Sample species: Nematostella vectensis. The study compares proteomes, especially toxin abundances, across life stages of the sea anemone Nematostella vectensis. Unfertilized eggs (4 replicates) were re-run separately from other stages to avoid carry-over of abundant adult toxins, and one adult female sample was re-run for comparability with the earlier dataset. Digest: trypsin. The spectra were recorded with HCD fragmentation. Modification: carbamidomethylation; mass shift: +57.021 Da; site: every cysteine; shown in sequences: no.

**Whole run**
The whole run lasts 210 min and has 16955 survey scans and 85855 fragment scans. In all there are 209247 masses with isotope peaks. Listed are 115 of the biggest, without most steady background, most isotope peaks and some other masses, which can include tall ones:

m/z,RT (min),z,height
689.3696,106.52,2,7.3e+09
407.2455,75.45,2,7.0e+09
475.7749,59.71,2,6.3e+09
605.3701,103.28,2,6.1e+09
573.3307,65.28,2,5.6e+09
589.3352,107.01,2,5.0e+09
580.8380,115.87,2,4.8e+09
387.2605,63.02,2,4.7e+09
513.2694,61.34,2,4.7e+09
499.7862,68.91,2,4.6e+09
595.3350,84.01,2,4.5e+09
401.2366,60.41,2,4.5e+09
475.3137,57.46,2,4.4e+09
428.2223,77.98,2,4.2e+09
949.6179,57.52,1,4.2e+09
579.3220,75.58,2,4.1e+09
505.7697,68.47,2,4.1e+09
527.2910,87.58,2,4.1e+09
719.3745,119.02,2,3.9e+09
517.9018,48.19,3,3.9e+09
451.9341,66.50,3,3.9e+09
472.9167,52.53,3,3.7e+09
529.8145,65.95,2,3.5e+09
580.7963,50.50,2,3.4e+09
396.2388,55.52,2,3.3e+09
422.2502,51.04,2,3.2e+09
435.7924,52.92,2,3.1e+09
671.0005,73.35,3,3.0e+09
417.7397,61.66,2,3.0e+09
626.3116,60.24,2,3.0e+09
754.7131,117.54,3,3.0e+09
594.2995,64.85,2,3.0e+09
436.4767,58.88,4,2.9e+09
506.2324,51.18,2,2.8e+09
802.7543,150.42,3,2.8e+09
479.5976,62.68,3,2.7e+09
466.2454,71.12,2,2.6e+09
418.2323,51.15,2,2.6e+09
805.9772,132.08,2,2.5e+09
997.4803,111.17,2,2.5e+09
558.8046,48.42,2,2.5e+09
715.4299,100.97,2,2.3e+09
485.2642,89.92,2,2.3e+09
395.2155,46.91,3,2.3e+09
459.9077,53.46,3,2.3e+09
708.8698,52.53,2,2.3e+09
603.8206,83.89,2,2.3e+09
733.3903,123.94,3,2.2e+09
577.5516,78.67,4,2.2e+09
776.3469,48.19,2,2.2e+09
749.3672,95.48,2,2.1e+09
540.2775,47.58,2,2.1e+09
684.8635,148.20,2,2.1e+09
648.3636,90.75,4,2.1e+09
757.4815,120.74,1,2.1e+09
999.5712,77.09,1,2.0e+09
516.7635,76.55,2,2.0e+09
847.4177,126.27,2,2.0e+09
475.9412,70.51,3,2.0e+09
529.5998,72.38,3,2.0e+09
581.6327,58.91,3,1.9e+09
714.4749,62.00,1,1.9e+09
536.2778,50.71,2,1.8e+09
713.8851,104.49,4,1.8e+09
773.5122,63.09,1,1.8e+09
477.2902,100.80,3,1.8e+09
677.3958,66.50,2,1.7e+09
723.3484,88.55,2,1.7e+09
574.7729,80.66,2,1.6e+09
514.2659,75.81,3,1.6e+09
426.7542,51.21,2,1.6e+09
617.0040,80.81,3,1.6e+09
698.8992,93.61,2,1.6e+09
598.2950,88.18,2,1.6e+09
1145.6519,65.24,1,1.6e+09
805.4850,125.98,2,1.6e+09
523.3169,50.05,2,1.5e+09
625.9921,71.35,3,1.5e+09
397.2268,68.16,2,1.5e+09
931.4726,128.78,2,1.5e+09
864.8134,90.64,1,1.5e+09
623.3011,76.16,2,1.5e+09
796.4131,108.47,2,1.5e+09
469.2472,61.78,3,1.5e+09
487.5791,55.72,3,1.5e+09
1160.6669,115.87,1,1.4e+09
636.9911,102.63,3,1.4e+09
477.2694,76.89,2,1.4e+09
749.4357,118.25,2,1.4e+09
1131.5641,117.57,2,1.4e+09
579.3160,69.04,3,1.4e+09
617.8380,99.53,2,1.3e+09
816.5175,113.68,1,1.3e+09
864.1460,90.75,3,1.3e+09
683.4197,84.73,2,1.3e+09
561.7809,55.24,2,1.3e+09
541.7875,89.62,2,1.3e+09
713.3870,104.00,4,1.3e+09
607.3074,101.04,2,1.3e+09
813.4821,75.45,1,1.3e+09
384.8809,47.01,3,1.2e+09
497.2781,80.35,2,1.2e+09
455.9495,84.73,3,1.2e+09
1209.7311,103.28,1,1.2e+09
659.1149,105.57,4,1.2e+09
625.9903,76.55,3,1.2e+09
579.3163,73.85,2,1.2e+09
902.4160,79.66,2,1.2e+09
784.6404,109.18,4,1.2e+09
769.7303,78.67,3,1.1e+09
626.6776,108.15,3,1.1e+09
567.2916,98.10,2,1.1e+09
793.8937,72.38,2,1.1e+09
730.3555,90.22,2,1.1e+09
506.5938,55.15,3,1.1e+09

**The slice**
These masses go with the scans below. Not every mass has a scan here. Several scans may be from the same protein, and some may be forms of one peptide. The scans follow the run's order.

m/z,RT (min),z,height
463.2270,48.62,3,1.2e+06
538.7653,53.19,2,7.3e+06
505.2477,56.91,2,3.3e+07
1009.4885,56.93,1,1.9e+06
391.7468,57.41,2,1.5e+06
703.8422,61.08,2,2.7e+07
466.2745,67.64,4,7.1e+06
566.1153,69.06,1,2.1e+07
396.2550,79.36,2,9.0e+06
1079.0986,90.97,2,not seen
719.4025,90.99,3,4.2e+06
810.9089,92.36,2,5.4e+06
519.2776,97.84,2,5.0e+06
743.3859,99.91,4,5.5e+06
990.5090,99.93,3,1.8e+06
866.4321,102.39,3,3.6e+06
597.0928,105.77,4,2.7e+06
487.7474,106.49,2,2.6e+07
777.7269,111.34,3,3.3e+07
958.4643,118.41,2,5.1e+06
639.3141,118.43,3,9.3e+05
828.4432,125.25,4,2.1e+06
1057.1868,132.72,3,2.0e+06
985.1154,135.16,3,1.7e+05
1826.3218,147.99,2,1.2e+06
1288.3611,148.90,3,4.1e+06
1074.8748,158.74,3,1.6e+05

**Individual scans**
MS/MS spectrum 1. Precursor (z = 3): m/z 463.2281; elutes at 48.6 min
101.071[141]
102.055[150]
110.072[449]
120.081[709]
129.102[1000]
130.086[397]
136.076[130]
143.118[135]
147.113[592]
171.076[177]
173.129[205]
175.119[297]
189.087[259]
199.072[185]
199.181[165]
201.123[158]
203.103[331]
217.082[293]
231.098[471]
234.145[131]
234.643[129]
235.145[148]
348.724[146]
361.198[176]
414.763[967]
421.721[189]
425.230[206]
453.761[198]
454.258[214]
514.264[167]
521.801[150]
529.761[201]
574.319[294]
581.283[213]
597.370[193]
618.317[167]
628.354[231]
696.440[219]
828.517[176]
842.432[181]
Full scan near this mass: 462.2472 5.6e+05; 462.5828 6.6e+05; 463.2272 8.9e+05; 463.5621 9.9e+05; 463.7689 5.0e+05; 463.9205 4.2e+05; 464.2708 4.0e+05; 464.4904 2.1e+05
Top hit: ESLSESQLHTEK
Certainty: strong, 90%
Could also be: none found
Assignments: 147.113 is y1 | 514.264 is y4 | 842.432 is y7 | 421.721 is y7^2 | 529.761 is y9^2 | 217.082 is b2 | 129.102 is y1-H2O | 130.086 is y1-NH3 | 199.072 is b2-H2O | 102.055 is a1 | 189.087 is a2 | 101.071 is Q immonium | 110.072 is H immonium

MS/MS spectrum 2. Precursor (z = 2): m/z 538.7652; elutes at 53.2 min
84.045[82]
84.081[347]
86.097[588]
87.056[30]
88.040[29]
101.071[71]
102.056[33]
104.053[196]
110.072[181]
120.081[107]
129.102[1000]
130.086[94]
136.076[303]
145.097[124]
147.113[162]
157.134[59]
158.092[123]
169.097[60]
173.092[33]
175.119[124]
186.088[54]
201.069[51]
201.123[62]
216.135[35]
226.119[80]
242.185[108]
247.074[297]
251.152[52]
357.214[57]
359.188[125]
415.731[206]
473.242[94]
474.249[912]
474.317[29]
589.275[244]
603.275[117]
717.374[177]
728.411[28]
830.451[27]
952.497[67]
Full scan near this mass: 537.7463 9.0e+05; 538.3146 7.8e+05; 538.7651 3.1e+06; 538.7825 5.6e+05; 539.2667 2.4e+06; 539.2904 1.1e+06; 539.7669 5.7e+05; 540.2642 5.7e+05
Top hit: MDLKDPAMR
Certainty: very strong, 99%
Could also be: none found
Assignments: 175.119 is y1 | 474.249 is y4 | 589.275 is y5 | 717.374 is y6 | 359.188 is y6^2 | 830.451 is y7 | 415.731 is y7^2 | 473.242 is y8^2 | 247.074 is b2 | 603.275 is b5 | 158.092 is y1-NH3 | 169.097 is int(PA) | 242.185 is int(LK) | 357.214 is int(DLK) | 84.081 is K-NH3 immonium | 86.097 is L/I immonium | 88.040 is D immonium | 104.053 is M immonium

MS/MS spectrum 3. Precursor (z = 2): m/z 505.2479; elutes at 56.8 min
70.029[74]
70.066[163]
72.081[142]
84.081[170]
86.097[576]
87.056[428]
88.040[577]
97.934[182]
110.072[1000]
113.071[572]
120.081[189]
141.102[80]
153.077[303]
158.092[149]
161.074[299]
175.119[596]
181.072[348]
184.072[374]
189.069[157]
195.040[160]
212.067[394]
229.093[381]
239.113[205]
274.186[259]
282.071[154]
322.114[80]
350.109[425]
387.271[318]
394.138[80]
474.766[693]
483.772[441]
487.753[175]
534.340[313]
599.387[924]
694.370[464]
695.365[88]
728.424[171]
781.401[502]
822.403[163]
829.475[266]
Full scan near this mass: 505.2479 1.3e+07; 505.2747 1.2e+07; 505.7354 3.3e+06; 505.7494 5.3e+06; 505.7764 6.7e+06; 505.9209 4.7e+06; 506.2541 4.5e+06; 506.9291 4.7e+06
Top hit: NNSCFLVR
Certainty: very strong, 99%
Could also be: none found
Assignments: 175.119 is y1 | 274.186 is y2 | 387.271 is y3 | 534.340 is y4 | 694.370 is y5 | 781.401 is y6 | 229.093 is b2 | 158.092 is y1-NH3 | 212.067 is b2-NH3 | 87.056 is a1 | 72.081 is V immonium | 86.097 is L/I immonium | 120.081 is F immonium

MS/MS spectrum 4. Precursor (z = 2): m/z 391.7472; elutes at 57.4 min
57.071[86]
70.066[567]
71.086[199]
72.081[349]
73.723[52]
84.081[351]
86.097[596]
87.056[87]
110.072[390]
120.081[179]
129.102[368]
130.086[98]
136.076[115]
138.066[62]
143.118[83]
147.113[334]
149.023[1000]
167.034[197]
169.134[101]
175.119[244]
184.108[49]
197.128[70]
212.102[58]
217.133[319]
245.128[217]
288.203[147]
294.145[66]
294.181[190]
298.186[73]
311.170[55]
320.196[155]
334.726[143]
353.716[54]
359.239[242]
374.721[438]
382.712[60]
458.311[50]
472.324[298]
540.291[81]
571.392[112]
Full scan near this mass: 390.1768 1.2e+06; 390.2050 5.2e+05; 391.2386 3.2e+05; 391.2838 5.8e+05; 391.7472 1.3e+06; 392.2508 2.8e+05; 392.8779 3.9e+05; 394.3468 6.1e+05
Top hit: NPVLAIR
Certainty: very strong, 99%
Could also be: none found
Assignments: 175.119 is y1 | 288.203 is y2 | 359.239 is y3 | 472.324 is y4 | 571.392 is y5 | 334.726 is y6^2 | 212.102 is b2 | 311.170 is b3 | 294.145 is b3-NH3 | 87.056 is a1 | 184.108 is a2 | 70.066 is P immonium | 72.081 is V immonium | 86.097 is L/I immonium

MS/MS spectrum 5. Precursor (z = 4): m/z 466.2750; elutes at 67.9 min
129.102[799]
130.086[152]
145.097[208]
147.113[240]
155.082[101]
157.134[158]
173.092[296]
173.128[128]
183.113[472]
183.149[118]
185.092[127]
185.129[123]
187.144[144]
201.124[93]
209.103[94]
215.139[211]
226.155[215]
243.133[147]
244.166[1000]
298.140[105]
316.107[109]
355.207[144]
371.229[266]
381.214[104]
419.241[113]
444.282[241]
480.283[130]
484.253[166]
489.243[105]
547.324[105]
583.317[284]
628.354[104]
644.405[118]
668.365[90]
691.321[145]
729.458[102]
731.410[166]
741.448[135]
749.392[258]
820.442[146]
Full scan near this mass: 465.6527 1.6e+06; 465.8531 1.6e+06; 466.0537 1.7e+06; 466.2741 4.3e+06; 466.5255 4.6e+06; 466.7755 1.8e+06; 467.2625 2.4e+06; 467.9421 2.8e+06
Top hit: no reliable match

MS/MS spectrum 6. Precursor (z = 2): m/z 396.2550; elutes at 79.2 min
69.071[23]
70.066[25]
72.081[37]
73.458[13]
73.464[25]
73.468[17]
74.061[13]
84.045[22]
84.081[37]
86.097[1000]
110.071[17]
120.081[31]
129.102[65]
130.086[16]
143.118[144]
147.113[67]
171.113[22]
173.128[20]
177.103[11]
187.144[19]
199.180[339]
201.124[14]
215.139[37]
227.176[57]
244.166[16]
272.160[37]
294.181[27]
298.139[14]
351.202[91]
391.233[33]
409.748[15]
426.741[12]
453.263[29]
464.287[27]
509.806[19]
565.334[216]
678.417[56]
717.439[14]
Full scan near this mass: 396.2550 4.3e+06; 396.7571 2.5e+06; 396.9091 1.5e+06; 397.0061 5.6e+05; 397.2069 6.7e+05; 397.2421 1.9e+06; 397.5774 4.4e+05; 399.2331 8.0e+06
Top hit: IITLGFK
Certainty: very strong, 99%
Could also be: none found
Assignments: 147.113 is y1 | 294.181 is y2 | 351.202 is y3 | 464.287 is y4 | 565.334 is y5 | 678.417 is y6 | 227.176 is b2 | 129.102 is y1-H2O | 130.086 is y1-NH3 | 199.180 is a2 | 143.118 is int(LG-CO) | 171.113 is int(LG) | 187.144 is int(IT-CO) | 215.139 is int(IT) | 272.160 is int(TLG) | 74.061 is T immonium | 84.081 is K-NH3 immonium | 86.097 is L/I immonium | 120.081 is F immonium

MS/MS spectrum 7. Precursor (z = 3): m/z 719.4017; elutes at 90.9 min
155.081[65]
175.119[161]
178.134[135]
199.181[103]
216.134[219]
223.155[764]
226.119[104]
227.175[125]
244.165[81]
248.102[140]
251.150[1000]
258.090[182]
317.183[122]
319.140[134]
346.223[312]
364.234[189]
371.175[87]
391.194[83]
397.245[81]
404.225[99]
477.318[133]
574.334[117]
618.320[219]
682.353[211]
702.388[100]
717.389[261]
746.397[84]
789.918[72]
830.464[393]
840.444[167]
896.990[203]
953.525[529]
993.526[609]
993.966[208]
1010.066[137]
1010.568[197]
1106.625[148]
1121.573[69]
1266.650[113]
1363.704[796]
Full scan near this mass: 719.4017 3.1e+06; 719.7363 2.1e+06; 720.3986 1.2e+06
Top hit: HLLLTSKPCIYLVNLSER
Certainty: very strong, 99%
Could also be: none found
Assignments: 175.119 is y1 | 391.194 is y3 | 618.320 is y5 | 717.389 is y6 | 993.526 is y8 | 1106.625 is y9 | 1266.650 is y10 | 1363.704 is y11 | 682.353 is y11^2 | 746.397 is y12^2 | 789.918 is y13^2 | 840.444 is y14^2 | 896.990 is y15^2 | 953.525 is y16^2 | 1010.066 is y17^2 | 251.150 is b2 | 364.234 is b3 | 477.318 is b4 | 346.223 is b3-H2O | 223.155 is a2 | 199.181 is int(LL-CO) | 216.134 is int(SK) | 227.175 is int(LL) | 258.090 is int(PC) | 317.183 is int(TSK) | 371.175 is int(PCI) | 1010.568 is y17^2 iso1

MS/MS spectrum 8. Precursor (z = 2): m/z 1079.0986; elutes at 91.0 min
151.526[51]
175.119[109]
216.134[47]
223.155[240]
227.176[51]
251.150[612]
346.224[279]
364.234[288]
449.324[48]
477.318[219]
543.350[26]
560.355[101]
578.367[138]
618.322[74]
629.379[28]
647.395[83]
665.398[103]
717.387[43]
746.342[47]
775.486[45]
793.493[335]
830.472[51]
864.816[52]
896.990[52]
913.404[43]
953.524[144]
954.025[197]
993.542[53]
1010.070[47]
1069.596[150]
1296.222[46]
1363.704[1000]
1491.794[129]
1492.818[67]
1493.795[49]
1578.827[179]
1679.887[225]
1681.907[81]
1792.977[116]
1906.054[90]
Top hit: HLLLTSKPCIYLVNLSER with an M+1 precursor
Certainty: very strong, 99%
Could also be: none found
Assignments: 175.119 is y1 | 618.322 is y5 | 717.387 is y6 | 830.472 is y7 | 993.542 is y8 | 1363.704 is y11 | 1491.794 is y12 | 1578.827 is y13 | 1679.887 is y14 | 1792.977 is y15 | 896.990 is y15^2 | 1906.054 is y16 | 953.524 is y16^2 | 1010.070 is y17^2 | 251.150 is b2 | 364.234 is b3 | 477.318 is b4 | 578.367 is b5 | 665.398 is b6 | 793.493 is b7 | 346.224 is b3-H2O | 560.355 is b5-H2O | 647.395 is b6-H2O | 775.486 is b7-H2O | 223.155 is a2 | 449.324 is a4 | 1069.596 is parent-H2O^2 | 216.134 is int(SK) | 227.176 is int(LL) | 954.025 is y16^2 iso1

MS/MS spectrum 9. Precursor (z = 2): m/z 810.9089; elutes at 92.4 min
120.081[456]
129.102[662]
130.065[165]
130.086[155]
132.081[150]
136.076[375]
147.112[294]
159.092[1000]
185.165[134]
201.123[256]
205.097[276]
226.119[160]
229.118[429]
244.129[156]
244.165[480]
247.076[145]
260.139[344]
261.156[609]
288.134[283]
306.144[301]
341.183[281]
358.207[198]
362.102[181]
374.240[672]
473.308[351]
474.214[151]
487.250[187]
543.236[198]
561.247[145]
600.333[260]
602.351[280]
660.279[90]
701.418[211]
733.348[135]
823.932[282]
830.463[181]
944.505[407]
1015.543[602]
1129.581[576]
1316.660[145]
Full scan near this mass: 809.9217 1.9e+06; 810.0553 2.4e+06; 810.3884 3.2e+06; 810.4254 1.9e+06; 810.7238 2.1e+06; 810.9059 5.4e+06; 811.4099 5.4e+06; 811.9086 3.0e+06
Top hit: FGTWNANEVEVLNK
Certainty: strong, 90%
Could also be: none found
Assignments: 147.112 is y1 | 261.156 is y2 | 374.240 is y3 | 473.308 is y4 | 602.351 is y5 | 701.418 is y6 | 830.463 is y7 | 944.505 is y8 | 1015.543 is y9 | 1129.581 is y10 | 205.097 is b2 | 306.144 is b3 | 129.102 is y1-H2O | 130.086 is y1-NH3 | 244.129 is y2-NH3 | 288.134 is b3-H2O | 474.214 is b4-H2O | 660.279 is b6-NH3 | 201.123 is int(EV-CO) | 229.118 is int(EV) | 120.081 is F immonium | 159.092 is W immonium

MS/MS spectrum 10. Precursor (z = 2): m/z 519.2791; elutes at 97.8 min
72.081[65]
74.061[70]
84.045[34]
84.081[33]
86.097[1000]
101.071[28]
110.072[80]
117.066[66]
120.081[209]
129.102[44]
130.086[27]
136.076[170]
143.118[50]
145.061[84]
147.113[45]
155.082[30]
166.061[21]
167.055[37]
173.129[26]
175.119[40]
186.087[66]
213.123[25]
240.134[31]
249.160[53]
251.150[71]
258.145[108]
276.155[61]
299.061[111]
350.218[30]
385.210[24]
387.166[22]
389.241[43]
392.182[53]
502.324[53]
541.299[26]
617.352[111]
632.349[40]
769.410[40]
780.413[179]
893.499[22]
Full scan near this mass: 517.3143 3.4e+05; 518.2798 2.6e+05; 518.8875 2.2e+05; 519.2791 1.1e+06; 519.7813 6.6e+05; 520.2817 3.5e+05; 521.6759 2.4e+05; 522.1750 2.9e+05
Top hit: SGLYDLLEK
Certainty: very strong, 99%
Could also be: none found
Assignments: 147.113 is y1 | 276.155 is y2 | 389.241 is y3 | 502.324 is y4 | 617.352 is y5 | 780.413 is y6 | 893.499 is y7 | 145.061 is b2 | 258.145 is b3 | 129.102 is y1-H2O | 130.086 is y1-NH3 | 240.134 is b3-H2O | 117.066 is a2 | 392.182 is int(LYD) | 84.045 is E-H2O immonium | 84.081 is K-NH3 immonium | 86.097 is L/I immonium | 136.076 is Y immonium

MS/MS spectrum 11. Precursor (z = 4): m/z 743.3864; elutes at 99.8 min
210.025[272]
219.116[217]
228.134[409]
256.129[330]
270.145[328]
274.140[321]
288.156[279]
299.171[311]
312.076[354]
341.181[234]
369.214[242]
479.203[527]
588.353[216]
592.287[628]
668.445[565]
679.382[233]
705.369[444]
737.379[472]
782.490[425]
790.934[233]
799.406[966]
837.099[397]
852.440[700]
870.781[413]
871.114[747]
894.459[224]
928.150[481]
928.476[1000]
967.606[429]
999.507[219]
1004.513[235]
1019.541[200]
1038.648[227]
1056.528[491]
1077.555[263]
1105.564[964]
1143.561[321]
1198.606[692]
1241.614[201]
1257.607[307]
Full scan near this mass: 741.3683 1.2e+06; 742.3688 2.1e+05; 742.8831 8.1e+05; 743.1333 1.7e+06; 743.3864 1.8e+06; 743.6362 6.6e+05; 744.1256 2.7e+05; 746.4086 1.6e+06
Top hit: SVTATLWGDEAEKFEEHAGKNPVLAIR with an M+2 precursor
Certainty: very strong, 99%
Could also be: none found
Assignments: 668.445 is y6 | 782.490 is y7 | 967.606 is y9 | 1038.648 is y10 | 588.353 is y11^2 | 790.934 is y14^2 | 1019.541 is y18^2 | 1105.564 is y20^2 | 737.379 is y20^3 | 1198.606 is y21^2 | 799.406 is y21^3 | 837.099 is y22^3 | 928.150 is y25^3 | 288.156 is b3 | 270.145 is b3-H2O | 341.181 is b4-H2O | 256.129 is int(TAT-H2O) | 274.140 is int(TAT) | 928.476 is y25^3 iso1

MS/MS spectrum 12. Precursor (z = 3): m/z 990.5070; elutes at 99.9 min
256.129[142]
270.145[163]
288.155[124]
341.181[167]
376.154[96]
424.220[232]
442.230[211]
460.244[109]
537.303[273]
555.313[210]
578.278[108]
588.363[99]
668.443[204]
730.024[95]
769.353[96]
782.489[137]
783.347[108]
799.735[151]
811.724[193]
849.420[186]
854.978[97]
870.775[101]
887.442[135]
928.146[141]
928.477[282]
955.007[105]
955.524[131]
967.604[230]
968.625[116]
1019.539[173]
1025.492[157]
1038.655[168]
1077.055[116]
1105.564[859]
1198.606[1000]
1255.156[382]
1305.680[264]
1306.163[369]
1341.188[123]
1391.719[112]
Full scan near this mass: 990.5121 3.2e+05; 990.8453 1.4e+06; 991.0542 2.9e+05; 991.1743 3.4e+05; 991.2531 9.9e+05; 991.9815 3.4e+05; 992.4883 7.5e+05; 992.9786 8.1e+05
Top hit: SVTATLWGDEAEKFEEHAGKNPVLAIR with an M+1 precursor
Certainty: very strong, 99%
Could also be: none found
Assignments: 668.443 is y6 | 782.489 is y7 | 967.604 is y9 | 1038.655 is y10 | 588.363 is y11^2 | 854.978 is y15^2 | 955.007 is y17^2 | 1019.539 is y18^2 | 1077.055 is y19^2 | 1105.564 is y20^2 | 1198.606 is y21^2 | 1255.156 is y22^2 | 1305.680 is y23^2 | 1391.719 is y25^2 | 928.146 is y25^3 | 288.155 is b3 | 460.244 is b5 | 1341.188 is b25^2 | 270.145 is b3-H2O | 341.181 is b4-H2O | 442.230 is b5-H2O | 555.313 is b6-H2O | 928.477 is y25^3 iso1

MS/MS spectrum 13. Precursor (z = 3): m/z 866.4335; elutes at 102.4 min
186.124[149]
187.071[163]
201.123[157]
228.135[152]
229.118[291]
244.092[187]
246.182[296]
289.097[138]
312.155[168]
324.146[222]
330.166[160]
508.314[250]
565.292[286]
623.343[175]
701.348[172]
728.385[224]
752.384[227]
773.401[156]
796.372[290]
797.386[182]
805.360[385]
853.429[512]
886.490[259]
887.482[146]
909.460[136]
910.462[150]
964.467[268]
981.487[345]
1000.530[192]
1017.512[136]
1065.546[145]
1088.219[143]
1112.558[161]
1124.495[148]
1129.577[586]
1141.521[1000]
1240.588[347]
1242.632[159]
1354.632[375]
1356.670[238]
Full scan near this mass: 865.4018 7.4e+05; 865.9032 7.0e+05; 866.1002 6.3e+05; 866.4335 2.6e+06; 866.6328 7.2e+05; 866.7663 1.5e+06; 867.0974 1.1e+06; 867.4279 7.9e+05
Top hit: IDTVKDTLNELNVCQTEDYVVK with an M+1 precursor
Certainty: very strong, 99%
Could also be: none found
Assignments: 246.182 is y2 | 508.314 is y4 | 623.343 is y5 | 752.384 is y6 | 853.429 is y7 | 981.487 is y8 | 1141.521 is y9 | 1240.588 is y10 | 1354.632 is y11 | 229.118 is b2 | 330.166 is b3 | 773.401 is b7 | 886.490 is b8 | 1000.530 is b9 | 1129.577 is b10 | 565.292 is b10^2 | 728.385 is b13^2 | 964.467 is y8-NH3 | 1124.495 is y9-NH3 | 312.155 is b3-H2O | 1112.558 is b10-NH3 | 201.123 is a2 | 228.135 is int(LN) | 244.092 is int(NE) | 289.097 is int(CQ)

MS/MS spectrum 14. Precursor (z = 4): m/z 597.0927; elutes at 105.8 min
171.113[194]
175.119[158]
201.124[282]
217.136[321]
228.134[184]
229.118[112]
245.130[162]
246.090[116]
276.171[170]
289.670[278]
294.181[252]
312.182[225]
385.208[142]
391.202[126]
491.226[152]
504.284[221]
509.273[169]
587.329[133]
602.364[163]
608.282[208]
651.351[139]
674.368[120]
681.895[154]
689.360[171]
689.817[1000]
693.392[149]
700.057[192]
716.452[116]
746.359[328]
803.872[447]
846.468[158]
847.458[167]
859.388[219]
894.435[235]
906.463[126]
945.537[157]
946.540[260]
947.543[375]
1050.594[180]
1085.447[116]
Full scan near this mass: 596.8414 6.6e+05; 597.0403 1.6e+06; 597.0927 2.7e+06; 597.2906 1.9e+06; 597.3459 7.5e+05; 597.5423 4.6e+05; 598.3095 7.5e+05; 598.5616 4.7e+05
Top hit: GLVQQVLFHPSKPFLFVATQK with an M+1 precursor
Certainty: moderate, 65%
Could also be: none found
Assignments: 693.392 is y6 | 1050.594 is y9 | 681.895 is y12^2 | 587.329 is y15^3 | 171.113 is b2 | 509.273 is b5-NH3

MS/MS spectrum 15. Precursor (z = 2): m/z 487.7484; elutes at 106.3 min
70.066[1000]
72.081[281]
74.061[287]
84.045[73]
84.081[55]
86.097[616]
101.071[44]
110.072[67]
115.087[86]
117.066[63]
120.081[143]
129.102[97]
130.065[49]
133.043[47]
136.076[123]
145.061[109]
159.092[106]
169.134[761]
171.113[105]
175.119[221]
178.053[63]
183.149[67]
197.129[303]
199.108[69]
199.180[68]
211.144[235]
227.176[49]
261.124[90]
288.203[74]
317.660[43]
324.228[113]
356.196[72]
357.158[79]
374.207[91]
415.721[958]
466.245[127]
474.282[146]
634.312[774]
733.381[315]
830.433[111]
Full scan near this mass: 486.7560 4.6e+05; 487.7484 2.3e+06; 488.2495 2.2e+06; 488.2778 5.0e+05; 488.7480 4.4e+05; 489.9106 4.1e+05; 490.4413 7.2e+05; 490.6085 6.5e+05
Top hit: unidentified

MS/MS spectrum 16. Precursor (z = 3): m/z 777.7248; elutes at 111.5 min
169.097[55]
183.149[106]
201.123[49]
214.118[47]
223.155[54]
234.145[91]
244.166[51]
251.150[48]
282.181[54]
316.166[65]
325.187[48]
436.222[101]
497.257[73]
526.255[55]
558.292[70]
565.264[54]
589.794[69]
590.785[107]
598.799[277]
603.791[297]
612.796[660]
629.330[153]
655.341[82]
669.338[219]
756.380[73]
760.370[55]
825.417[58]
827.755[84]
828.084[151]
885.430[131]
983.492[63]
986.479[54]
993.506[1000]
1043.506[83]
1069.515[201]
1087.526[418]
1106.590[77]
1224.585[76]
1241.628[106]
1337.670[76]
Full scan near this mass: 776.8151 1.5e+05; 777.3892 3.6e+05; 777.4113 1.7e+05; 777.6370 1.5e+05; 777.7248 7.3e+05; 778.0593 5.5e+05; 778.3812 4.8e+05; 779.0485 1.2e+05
Top hit: TIKFTFEWSTSQPVLESSSR with an M+1 precursor
Certainty: weak, 50%
Could also be: TIKFTFEWSTSQ[Deamidated]PVLESSSR, very weak, 5%
A deamidated peptide is hard to tell from a heavier isotope of the unmodified one.
Assignments (best match): 436.222 is y4 | 565.264 is y5 | 1241.628 is b10 | 760.370 is y7-NH3 | 1224.585 is b10-NH3 | 612.796 is b10-NH3^2 | 1069.515 is b19-H2O^2 | 325.187 is int(QPV)

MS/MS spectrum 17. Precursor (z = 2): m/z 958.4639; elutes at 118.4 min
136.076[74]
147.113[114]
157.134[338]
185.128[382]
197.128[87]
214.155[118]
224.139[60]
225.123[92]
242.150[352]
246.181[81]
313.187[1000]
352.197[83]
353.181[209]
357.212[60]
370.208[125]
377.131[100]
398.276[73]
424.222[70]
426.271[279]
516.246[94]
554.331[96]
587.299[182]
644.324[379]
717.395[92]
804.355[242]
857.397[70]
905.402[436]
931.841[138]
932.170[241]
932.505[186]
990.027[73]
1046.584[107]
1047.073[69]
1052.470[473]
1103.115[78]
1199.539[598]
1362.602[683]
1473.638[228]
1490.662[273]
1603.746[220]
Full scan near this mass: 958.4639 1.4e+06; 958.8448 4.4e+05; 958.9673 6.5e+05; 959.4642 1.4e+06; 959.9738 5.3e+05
Top hit: ALQLQYFFTCGPDEVK
Certainty: very strong, 99%
Could also be: none found
Assignments: 147.113 is y1 | 246.181 is y2 | 587.299 is y5 | 644.324 is y6 | 804.355 is y7 | 905.402 is y8 | 1052.470 is y9 | 1199.539 is y10 | 1362.602 is y11 | 1490.662 is y12 | 1603.746 is y13 | 185.128 is b2 | 313.187 is b3 | 426.271 is b4 | 554.331 is b5 | 717.395 is b6 | 357.212 is y3-H2O | 1473.638 is y12-NH3 | 857.397 is y14-H2O^2 | 157.134 is a2 | 398.276 is a4 | 214.155 is int(LQ-CO) | 242.150 is int(LQ) | 370.208 is int(QLQ) | 136.076 is Y immonium

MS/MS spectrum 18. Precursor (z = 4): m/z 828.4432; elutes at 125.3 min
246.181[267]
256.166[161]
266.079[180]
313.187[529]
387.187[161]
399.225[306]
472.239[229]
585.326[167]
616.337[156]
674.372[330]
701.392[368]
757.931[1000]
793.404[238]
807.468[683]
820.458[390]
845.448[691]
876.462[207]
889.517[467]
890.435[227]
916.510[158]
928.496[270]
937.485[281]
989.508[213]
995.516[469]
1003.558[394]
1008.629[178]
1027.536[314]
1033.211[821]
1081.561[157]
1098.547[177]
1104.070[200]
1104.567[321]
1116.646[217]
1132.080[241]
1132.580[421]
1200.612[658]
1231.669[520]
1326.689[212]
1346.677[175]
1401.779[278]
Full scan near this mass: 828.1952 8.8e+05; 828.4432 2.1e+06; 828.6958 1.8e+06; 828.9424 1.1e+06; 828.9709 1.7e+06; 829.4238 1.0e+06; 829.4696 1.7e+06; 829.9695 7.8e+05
Top hit: LVLSDGVLIHTSAMLATQLNDKVTDGEIEVK with an M+1 precursor
Certainty: strong, 85%
Could also be: none found
Assignments: 246.181 is y2 | 674.372 is y6 | 989.508 is y9 | 1346.677 is y12 | 1081.561 is y20^2 | 1132.080 is y21^2 | 1200.612 is y22^2 | 995.516 is y28^3 | 1033.211 is y29^3 | 585.326 is b6 | 928.496 is y17-NH3^2 | 1132.580 is y21^2 iso1

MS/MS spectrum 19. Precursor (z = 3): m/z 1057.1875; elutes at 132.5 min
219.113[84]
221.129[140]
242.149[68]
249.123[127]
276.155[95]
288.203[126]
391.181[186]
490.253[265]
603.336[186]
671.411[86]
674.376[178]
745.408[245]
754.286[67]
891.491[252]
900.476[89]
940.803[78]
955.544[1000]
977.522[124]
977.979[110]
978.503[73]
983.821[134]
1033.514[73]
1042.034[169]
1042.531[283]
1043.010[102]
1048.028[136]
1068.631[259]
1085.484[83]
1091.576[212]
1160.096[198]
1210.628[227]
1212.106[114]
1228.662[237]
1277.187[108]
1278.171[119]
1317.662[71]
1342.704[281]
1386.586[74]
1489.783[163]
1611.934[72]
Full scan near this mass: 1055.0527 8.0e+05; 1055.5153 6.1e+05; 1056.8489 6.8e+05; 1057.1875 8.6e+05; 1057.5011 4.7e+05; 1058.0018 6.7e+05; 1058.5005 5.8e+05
Top hit: AFEGEDVTHVEGDVNPVRDLEIISEELR with an M+2 precursor
Certainty: strong, 90%
Could also be: none found
Assignments: 288.203 is y2 | 891.491 is y15^2 | 977.522 is y17^2 | 1042.034 is y18^2 | 1091.576 is y19^2 | 1160.096 is y20^2 | 1210.628 is y21^2 | 1317.662 is y23^2 | 940.803 is y25^3 | 983.821 is y26^3 | 219.113 is b2 | 1085.484 is b10 | 1386.586 is b13 | 1033.514 is y18-NH3^2 | 1042.531 is y18^2 iso1

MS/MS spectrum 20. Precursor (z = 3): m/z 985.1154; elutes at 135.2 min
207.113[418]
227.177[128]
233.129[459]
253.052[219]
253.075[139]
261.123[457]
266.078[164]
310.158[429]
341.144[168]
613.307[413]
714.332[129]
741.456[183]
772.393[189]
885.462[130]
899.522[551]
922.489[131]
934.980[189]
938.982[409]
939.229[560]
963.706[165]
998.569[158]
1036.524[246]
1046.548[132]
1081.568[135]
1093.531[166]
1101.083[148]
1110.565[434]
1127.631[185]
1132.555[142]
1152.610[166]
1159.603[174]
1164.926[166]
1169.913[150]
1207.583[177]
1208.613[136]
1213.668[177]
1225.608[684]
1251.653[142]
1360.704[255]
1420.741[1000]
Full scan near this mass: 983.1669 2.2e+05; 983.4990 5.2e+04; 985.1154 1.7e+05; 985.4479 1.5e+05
Top hit: AYEMSVGYFTTNDFTPDQIYELGYK with an M+1 precursor
Certainty: weak, 60%
Could also be: none found
Assignments: 772.393 is y6 | 885.462 is y7 | 1225.608 is y10 | 613.307 is y10^2 | 1110.565 is y9-H2O | 1207.583 is y10-H2O | 207.113 is a2 | 341.144 is int(PDQ)

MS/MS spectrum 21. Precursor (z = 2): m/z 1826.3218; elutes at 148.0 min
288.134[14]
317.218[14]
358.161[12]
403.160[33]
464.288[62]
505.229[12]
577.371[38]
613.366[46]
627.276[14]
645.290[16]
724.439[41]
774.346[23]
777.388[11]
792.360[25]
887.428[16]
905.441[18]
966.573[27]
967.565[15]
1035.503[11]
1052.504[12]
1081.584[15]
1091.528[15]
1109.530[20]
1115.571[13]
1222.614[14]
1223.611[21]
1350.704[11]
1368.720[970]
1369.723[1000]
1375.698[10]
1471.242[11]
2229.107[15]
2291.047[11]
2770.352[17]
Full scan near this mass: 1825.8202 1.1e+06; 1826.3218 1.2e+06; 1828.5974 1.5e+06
Top hit: no peptide assigned

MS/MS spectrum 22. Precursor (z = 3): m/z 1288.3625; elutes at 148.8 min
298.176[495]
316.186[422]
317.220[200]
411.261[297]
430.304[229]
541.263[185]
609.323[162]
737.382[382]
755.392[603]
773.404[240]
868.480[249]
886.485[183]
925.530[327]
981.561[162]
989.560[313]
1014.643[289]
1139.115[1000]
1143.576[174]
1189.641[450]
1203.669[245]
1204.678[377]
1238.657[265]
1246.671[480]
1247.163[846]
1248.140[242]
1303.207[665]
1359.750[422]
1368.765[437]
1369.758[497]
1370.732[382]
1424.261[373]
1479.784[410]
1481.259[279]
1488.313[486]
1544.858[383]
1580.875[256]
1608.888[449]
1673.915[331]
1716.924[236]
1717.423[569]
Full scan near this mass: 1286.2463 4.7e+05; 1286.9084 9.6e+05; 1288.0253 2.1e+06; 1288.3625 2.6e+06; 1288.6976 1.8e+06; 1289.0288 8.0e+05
Top hit: TITLSEGAIQEILNTPSDQPDRLPEQPVFQILGLK with an M+2 precursor
Certainty: very strong, 99%
Could also be: none found
Assignments: 317.220 is y3 | 430.304 is y4 | 1014.643 is y9 | 1368.765 is y12 | 925.530 is y16^2 | 989.560 is y17^2 | 1139.115 is y20^2 | 1189.641 is y21^2 | 1246.671 is y22^2 | 1303.207 is y23^2 | 1359.750 is y24^2 | 1424.261 is y25^2 | 1488.313 is y26^2 | 1544.858 is y27^2 | 1608.888 is y29^2 | 1716.924 is y31^2 | 316.186 is b3 | 773.404 is b8 | 886.485 is b9 | 1143.576 is b11 | 1369.758 is b13 | 1247.163 is b23^2 | 1479.784 is y26-NH3^2 | 298.176 is b3-H2O | 411.261 is b4-H2O | 755.392 is b8-H2O | 868.480 is b9-H2O | 1238.657 is b12-H2O | 1717.423 is y31^2 iso1

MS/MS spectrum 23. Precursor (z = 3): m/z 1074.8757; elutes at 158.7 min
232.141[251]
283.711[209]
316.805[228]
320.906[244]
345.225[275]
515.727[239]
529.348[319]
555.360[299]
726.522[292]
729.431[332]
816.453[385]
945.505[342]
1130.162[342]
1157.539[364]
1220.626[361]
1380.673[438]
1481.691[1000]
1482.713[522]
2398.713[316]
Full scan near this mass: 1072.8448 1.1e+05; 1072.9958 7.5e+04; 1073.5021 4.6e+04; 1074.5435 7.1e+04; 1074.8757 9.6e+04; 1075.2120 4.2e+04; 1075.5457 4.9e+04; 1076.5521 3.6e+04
Top hit: LILSAHLADFTGSQWVTCFQESAEALLGR with an M+2 precursor
Certainty: strong, 90%
Could also be: none found
Assignments: 232.141 is y2 | 345.225 is y3 | 529.348 is y5 | 729.431 is y7 | 816.453 is y8 | 945.505 is y9 | 1220.626 is y11 | 1380.673 is y12 | 1481.691 is y13

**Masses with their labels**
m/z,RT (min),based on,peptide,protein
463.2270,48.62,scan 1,ESLSESQLHTEK,FK506-binding protein 15-like domain-containing protein (A7SKD8)
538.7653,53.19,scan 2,MDLKDPAMR,Large ribosomal subunit protein eL28 (A7RYT2)
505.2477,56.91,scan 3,NNSCFLVR,Large ribosomal subunit protein eL28 (A7RYT2)
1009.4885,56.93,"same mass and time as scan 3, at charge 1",NNSCFLVR,Large ribosomal subunit protein eL28 (A7RYT2)
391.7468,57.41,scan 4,NPVLAIR,Replication protein A subunit (A7SJL0)
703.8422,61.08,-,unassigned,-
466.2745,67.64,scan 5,unassigned,-
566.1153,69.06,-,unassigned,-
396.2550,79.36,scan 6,IITLGFK,Obg-like ATPase 1 (A7S018)
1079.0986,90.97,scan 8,HLLLTSKPCIYLVNLSER with an M+1 precursor,Obg-like ATPase 1 (A7S018)
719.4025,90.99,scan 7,HLLLTSKPCIYLVNLSER,Obg-like ATPase 1 (A7S018)
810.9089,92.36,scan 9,FGTWNANEVEVLNK,Obg-like ATPase 1 (A7S018)
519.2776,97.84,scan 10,SGLYDLLEK,DUF885 domain-containing protein (A7S620)
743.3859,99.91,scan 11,SVTATLWGDEAEKFEEHAGKNPVLAIR with an M+2 precursor,Replication protein A subunit (A7SJL0)
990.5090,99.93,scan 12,SVTATLWGDEAEKFEEHAGKNPVLAIR with an M+1 precursor,Replication protein A subunit (A7SJL0)
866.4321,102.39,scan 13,IDTVKDTLNELNVCQTEDYVVK with an M+1 precursor,FK506-binding protein 15-like domain-containing protein (A7SKD8)
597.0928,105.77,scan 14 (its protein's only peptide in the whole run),GLVQQVLFHPSKPFLFVATQK with an M+1 precursor (uncertain),"BOP1 N-terminal domain-containing protein (A7SAP6), if the peptide is right (rests on one peptide)"
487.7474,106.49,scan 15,unassigned,-
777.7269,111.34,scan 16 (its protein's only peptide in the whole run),TIKFTFEWSTSQPVLESSSR with an M+1 precursor (uncertain),"Uncharacterized protein (A7T0T7), if the peptide is right (rests on one peptide)"
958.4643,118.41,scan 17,ALQLQYFFTCGPDEVK,Obg-like ATPase 1 (A7S018)
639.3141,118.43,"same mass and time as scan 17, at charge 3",ALQLQYFFTCGPDEVK,Obg-like ATPase 1 (A7S018)
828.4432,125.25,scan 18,LVLSDGVLIHTSAMLATQLNDKVTDGEIEVK with an M+1 precursor,Replication protein A subunit (A7SJL0)
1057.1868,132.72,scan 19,AFEGEDVTHVEGDVNPVRDLEIISEELR with an M+2 precursor,Obg-like ATPase 1 (A7S018)
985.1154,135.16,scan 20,AYEMSVGYFTTNDFTPDQIYELGYK with an M+1 precursor (uncertain),"DUF885 domain-containing protein (A7S620), if the peptide is right"
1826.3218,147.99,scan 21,unassigned,-
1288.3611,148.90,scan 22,TITLSEGAIQEILNTPSDQPDRLPEQPVFQILGLK with an M+2 precursor,Replication protein A subunit (A7SJL0)
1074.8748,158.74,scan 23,LILSAHLADFTGSQWVTCFQESAEALLGR with an M+2 precursor,Replication protein A subunit (A7SJL0)

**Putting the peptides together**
- Scans 1 and 13: 2 peptides of FK506-binding protein 15-like domain-containing protein (NEMVEDRAFT_v1g245849, A7SKD8). These scans cover residues 52-63 and 431-452 of its 692 residues.
- Scans 2 and 3: 2 peptides of Large ribosomal subunit protein eL28 (NEMVEDRAFT_v1g236761, A7RYT2). These scans cover residues 12-19 and 104-112 of its 137 residues.
- Scans 4, 11, 12, 18, 22 and 23: 5 peptides of Replication protein A subunit (NEMVEDRAFT_v1g171280, A7SJL0). These scans cover residues 2-36, 51-81, 364-390 and 523-551 of its 626 residues.
- Scans 6, 7, 8, 9, 17 and 19: 5 peptides of Obg-like ATPase 1 (NEMVEDRAFT_v1g164749, A7S018). These scans cover residues 119-146, 195-226 and 287-309 of its 392 residues.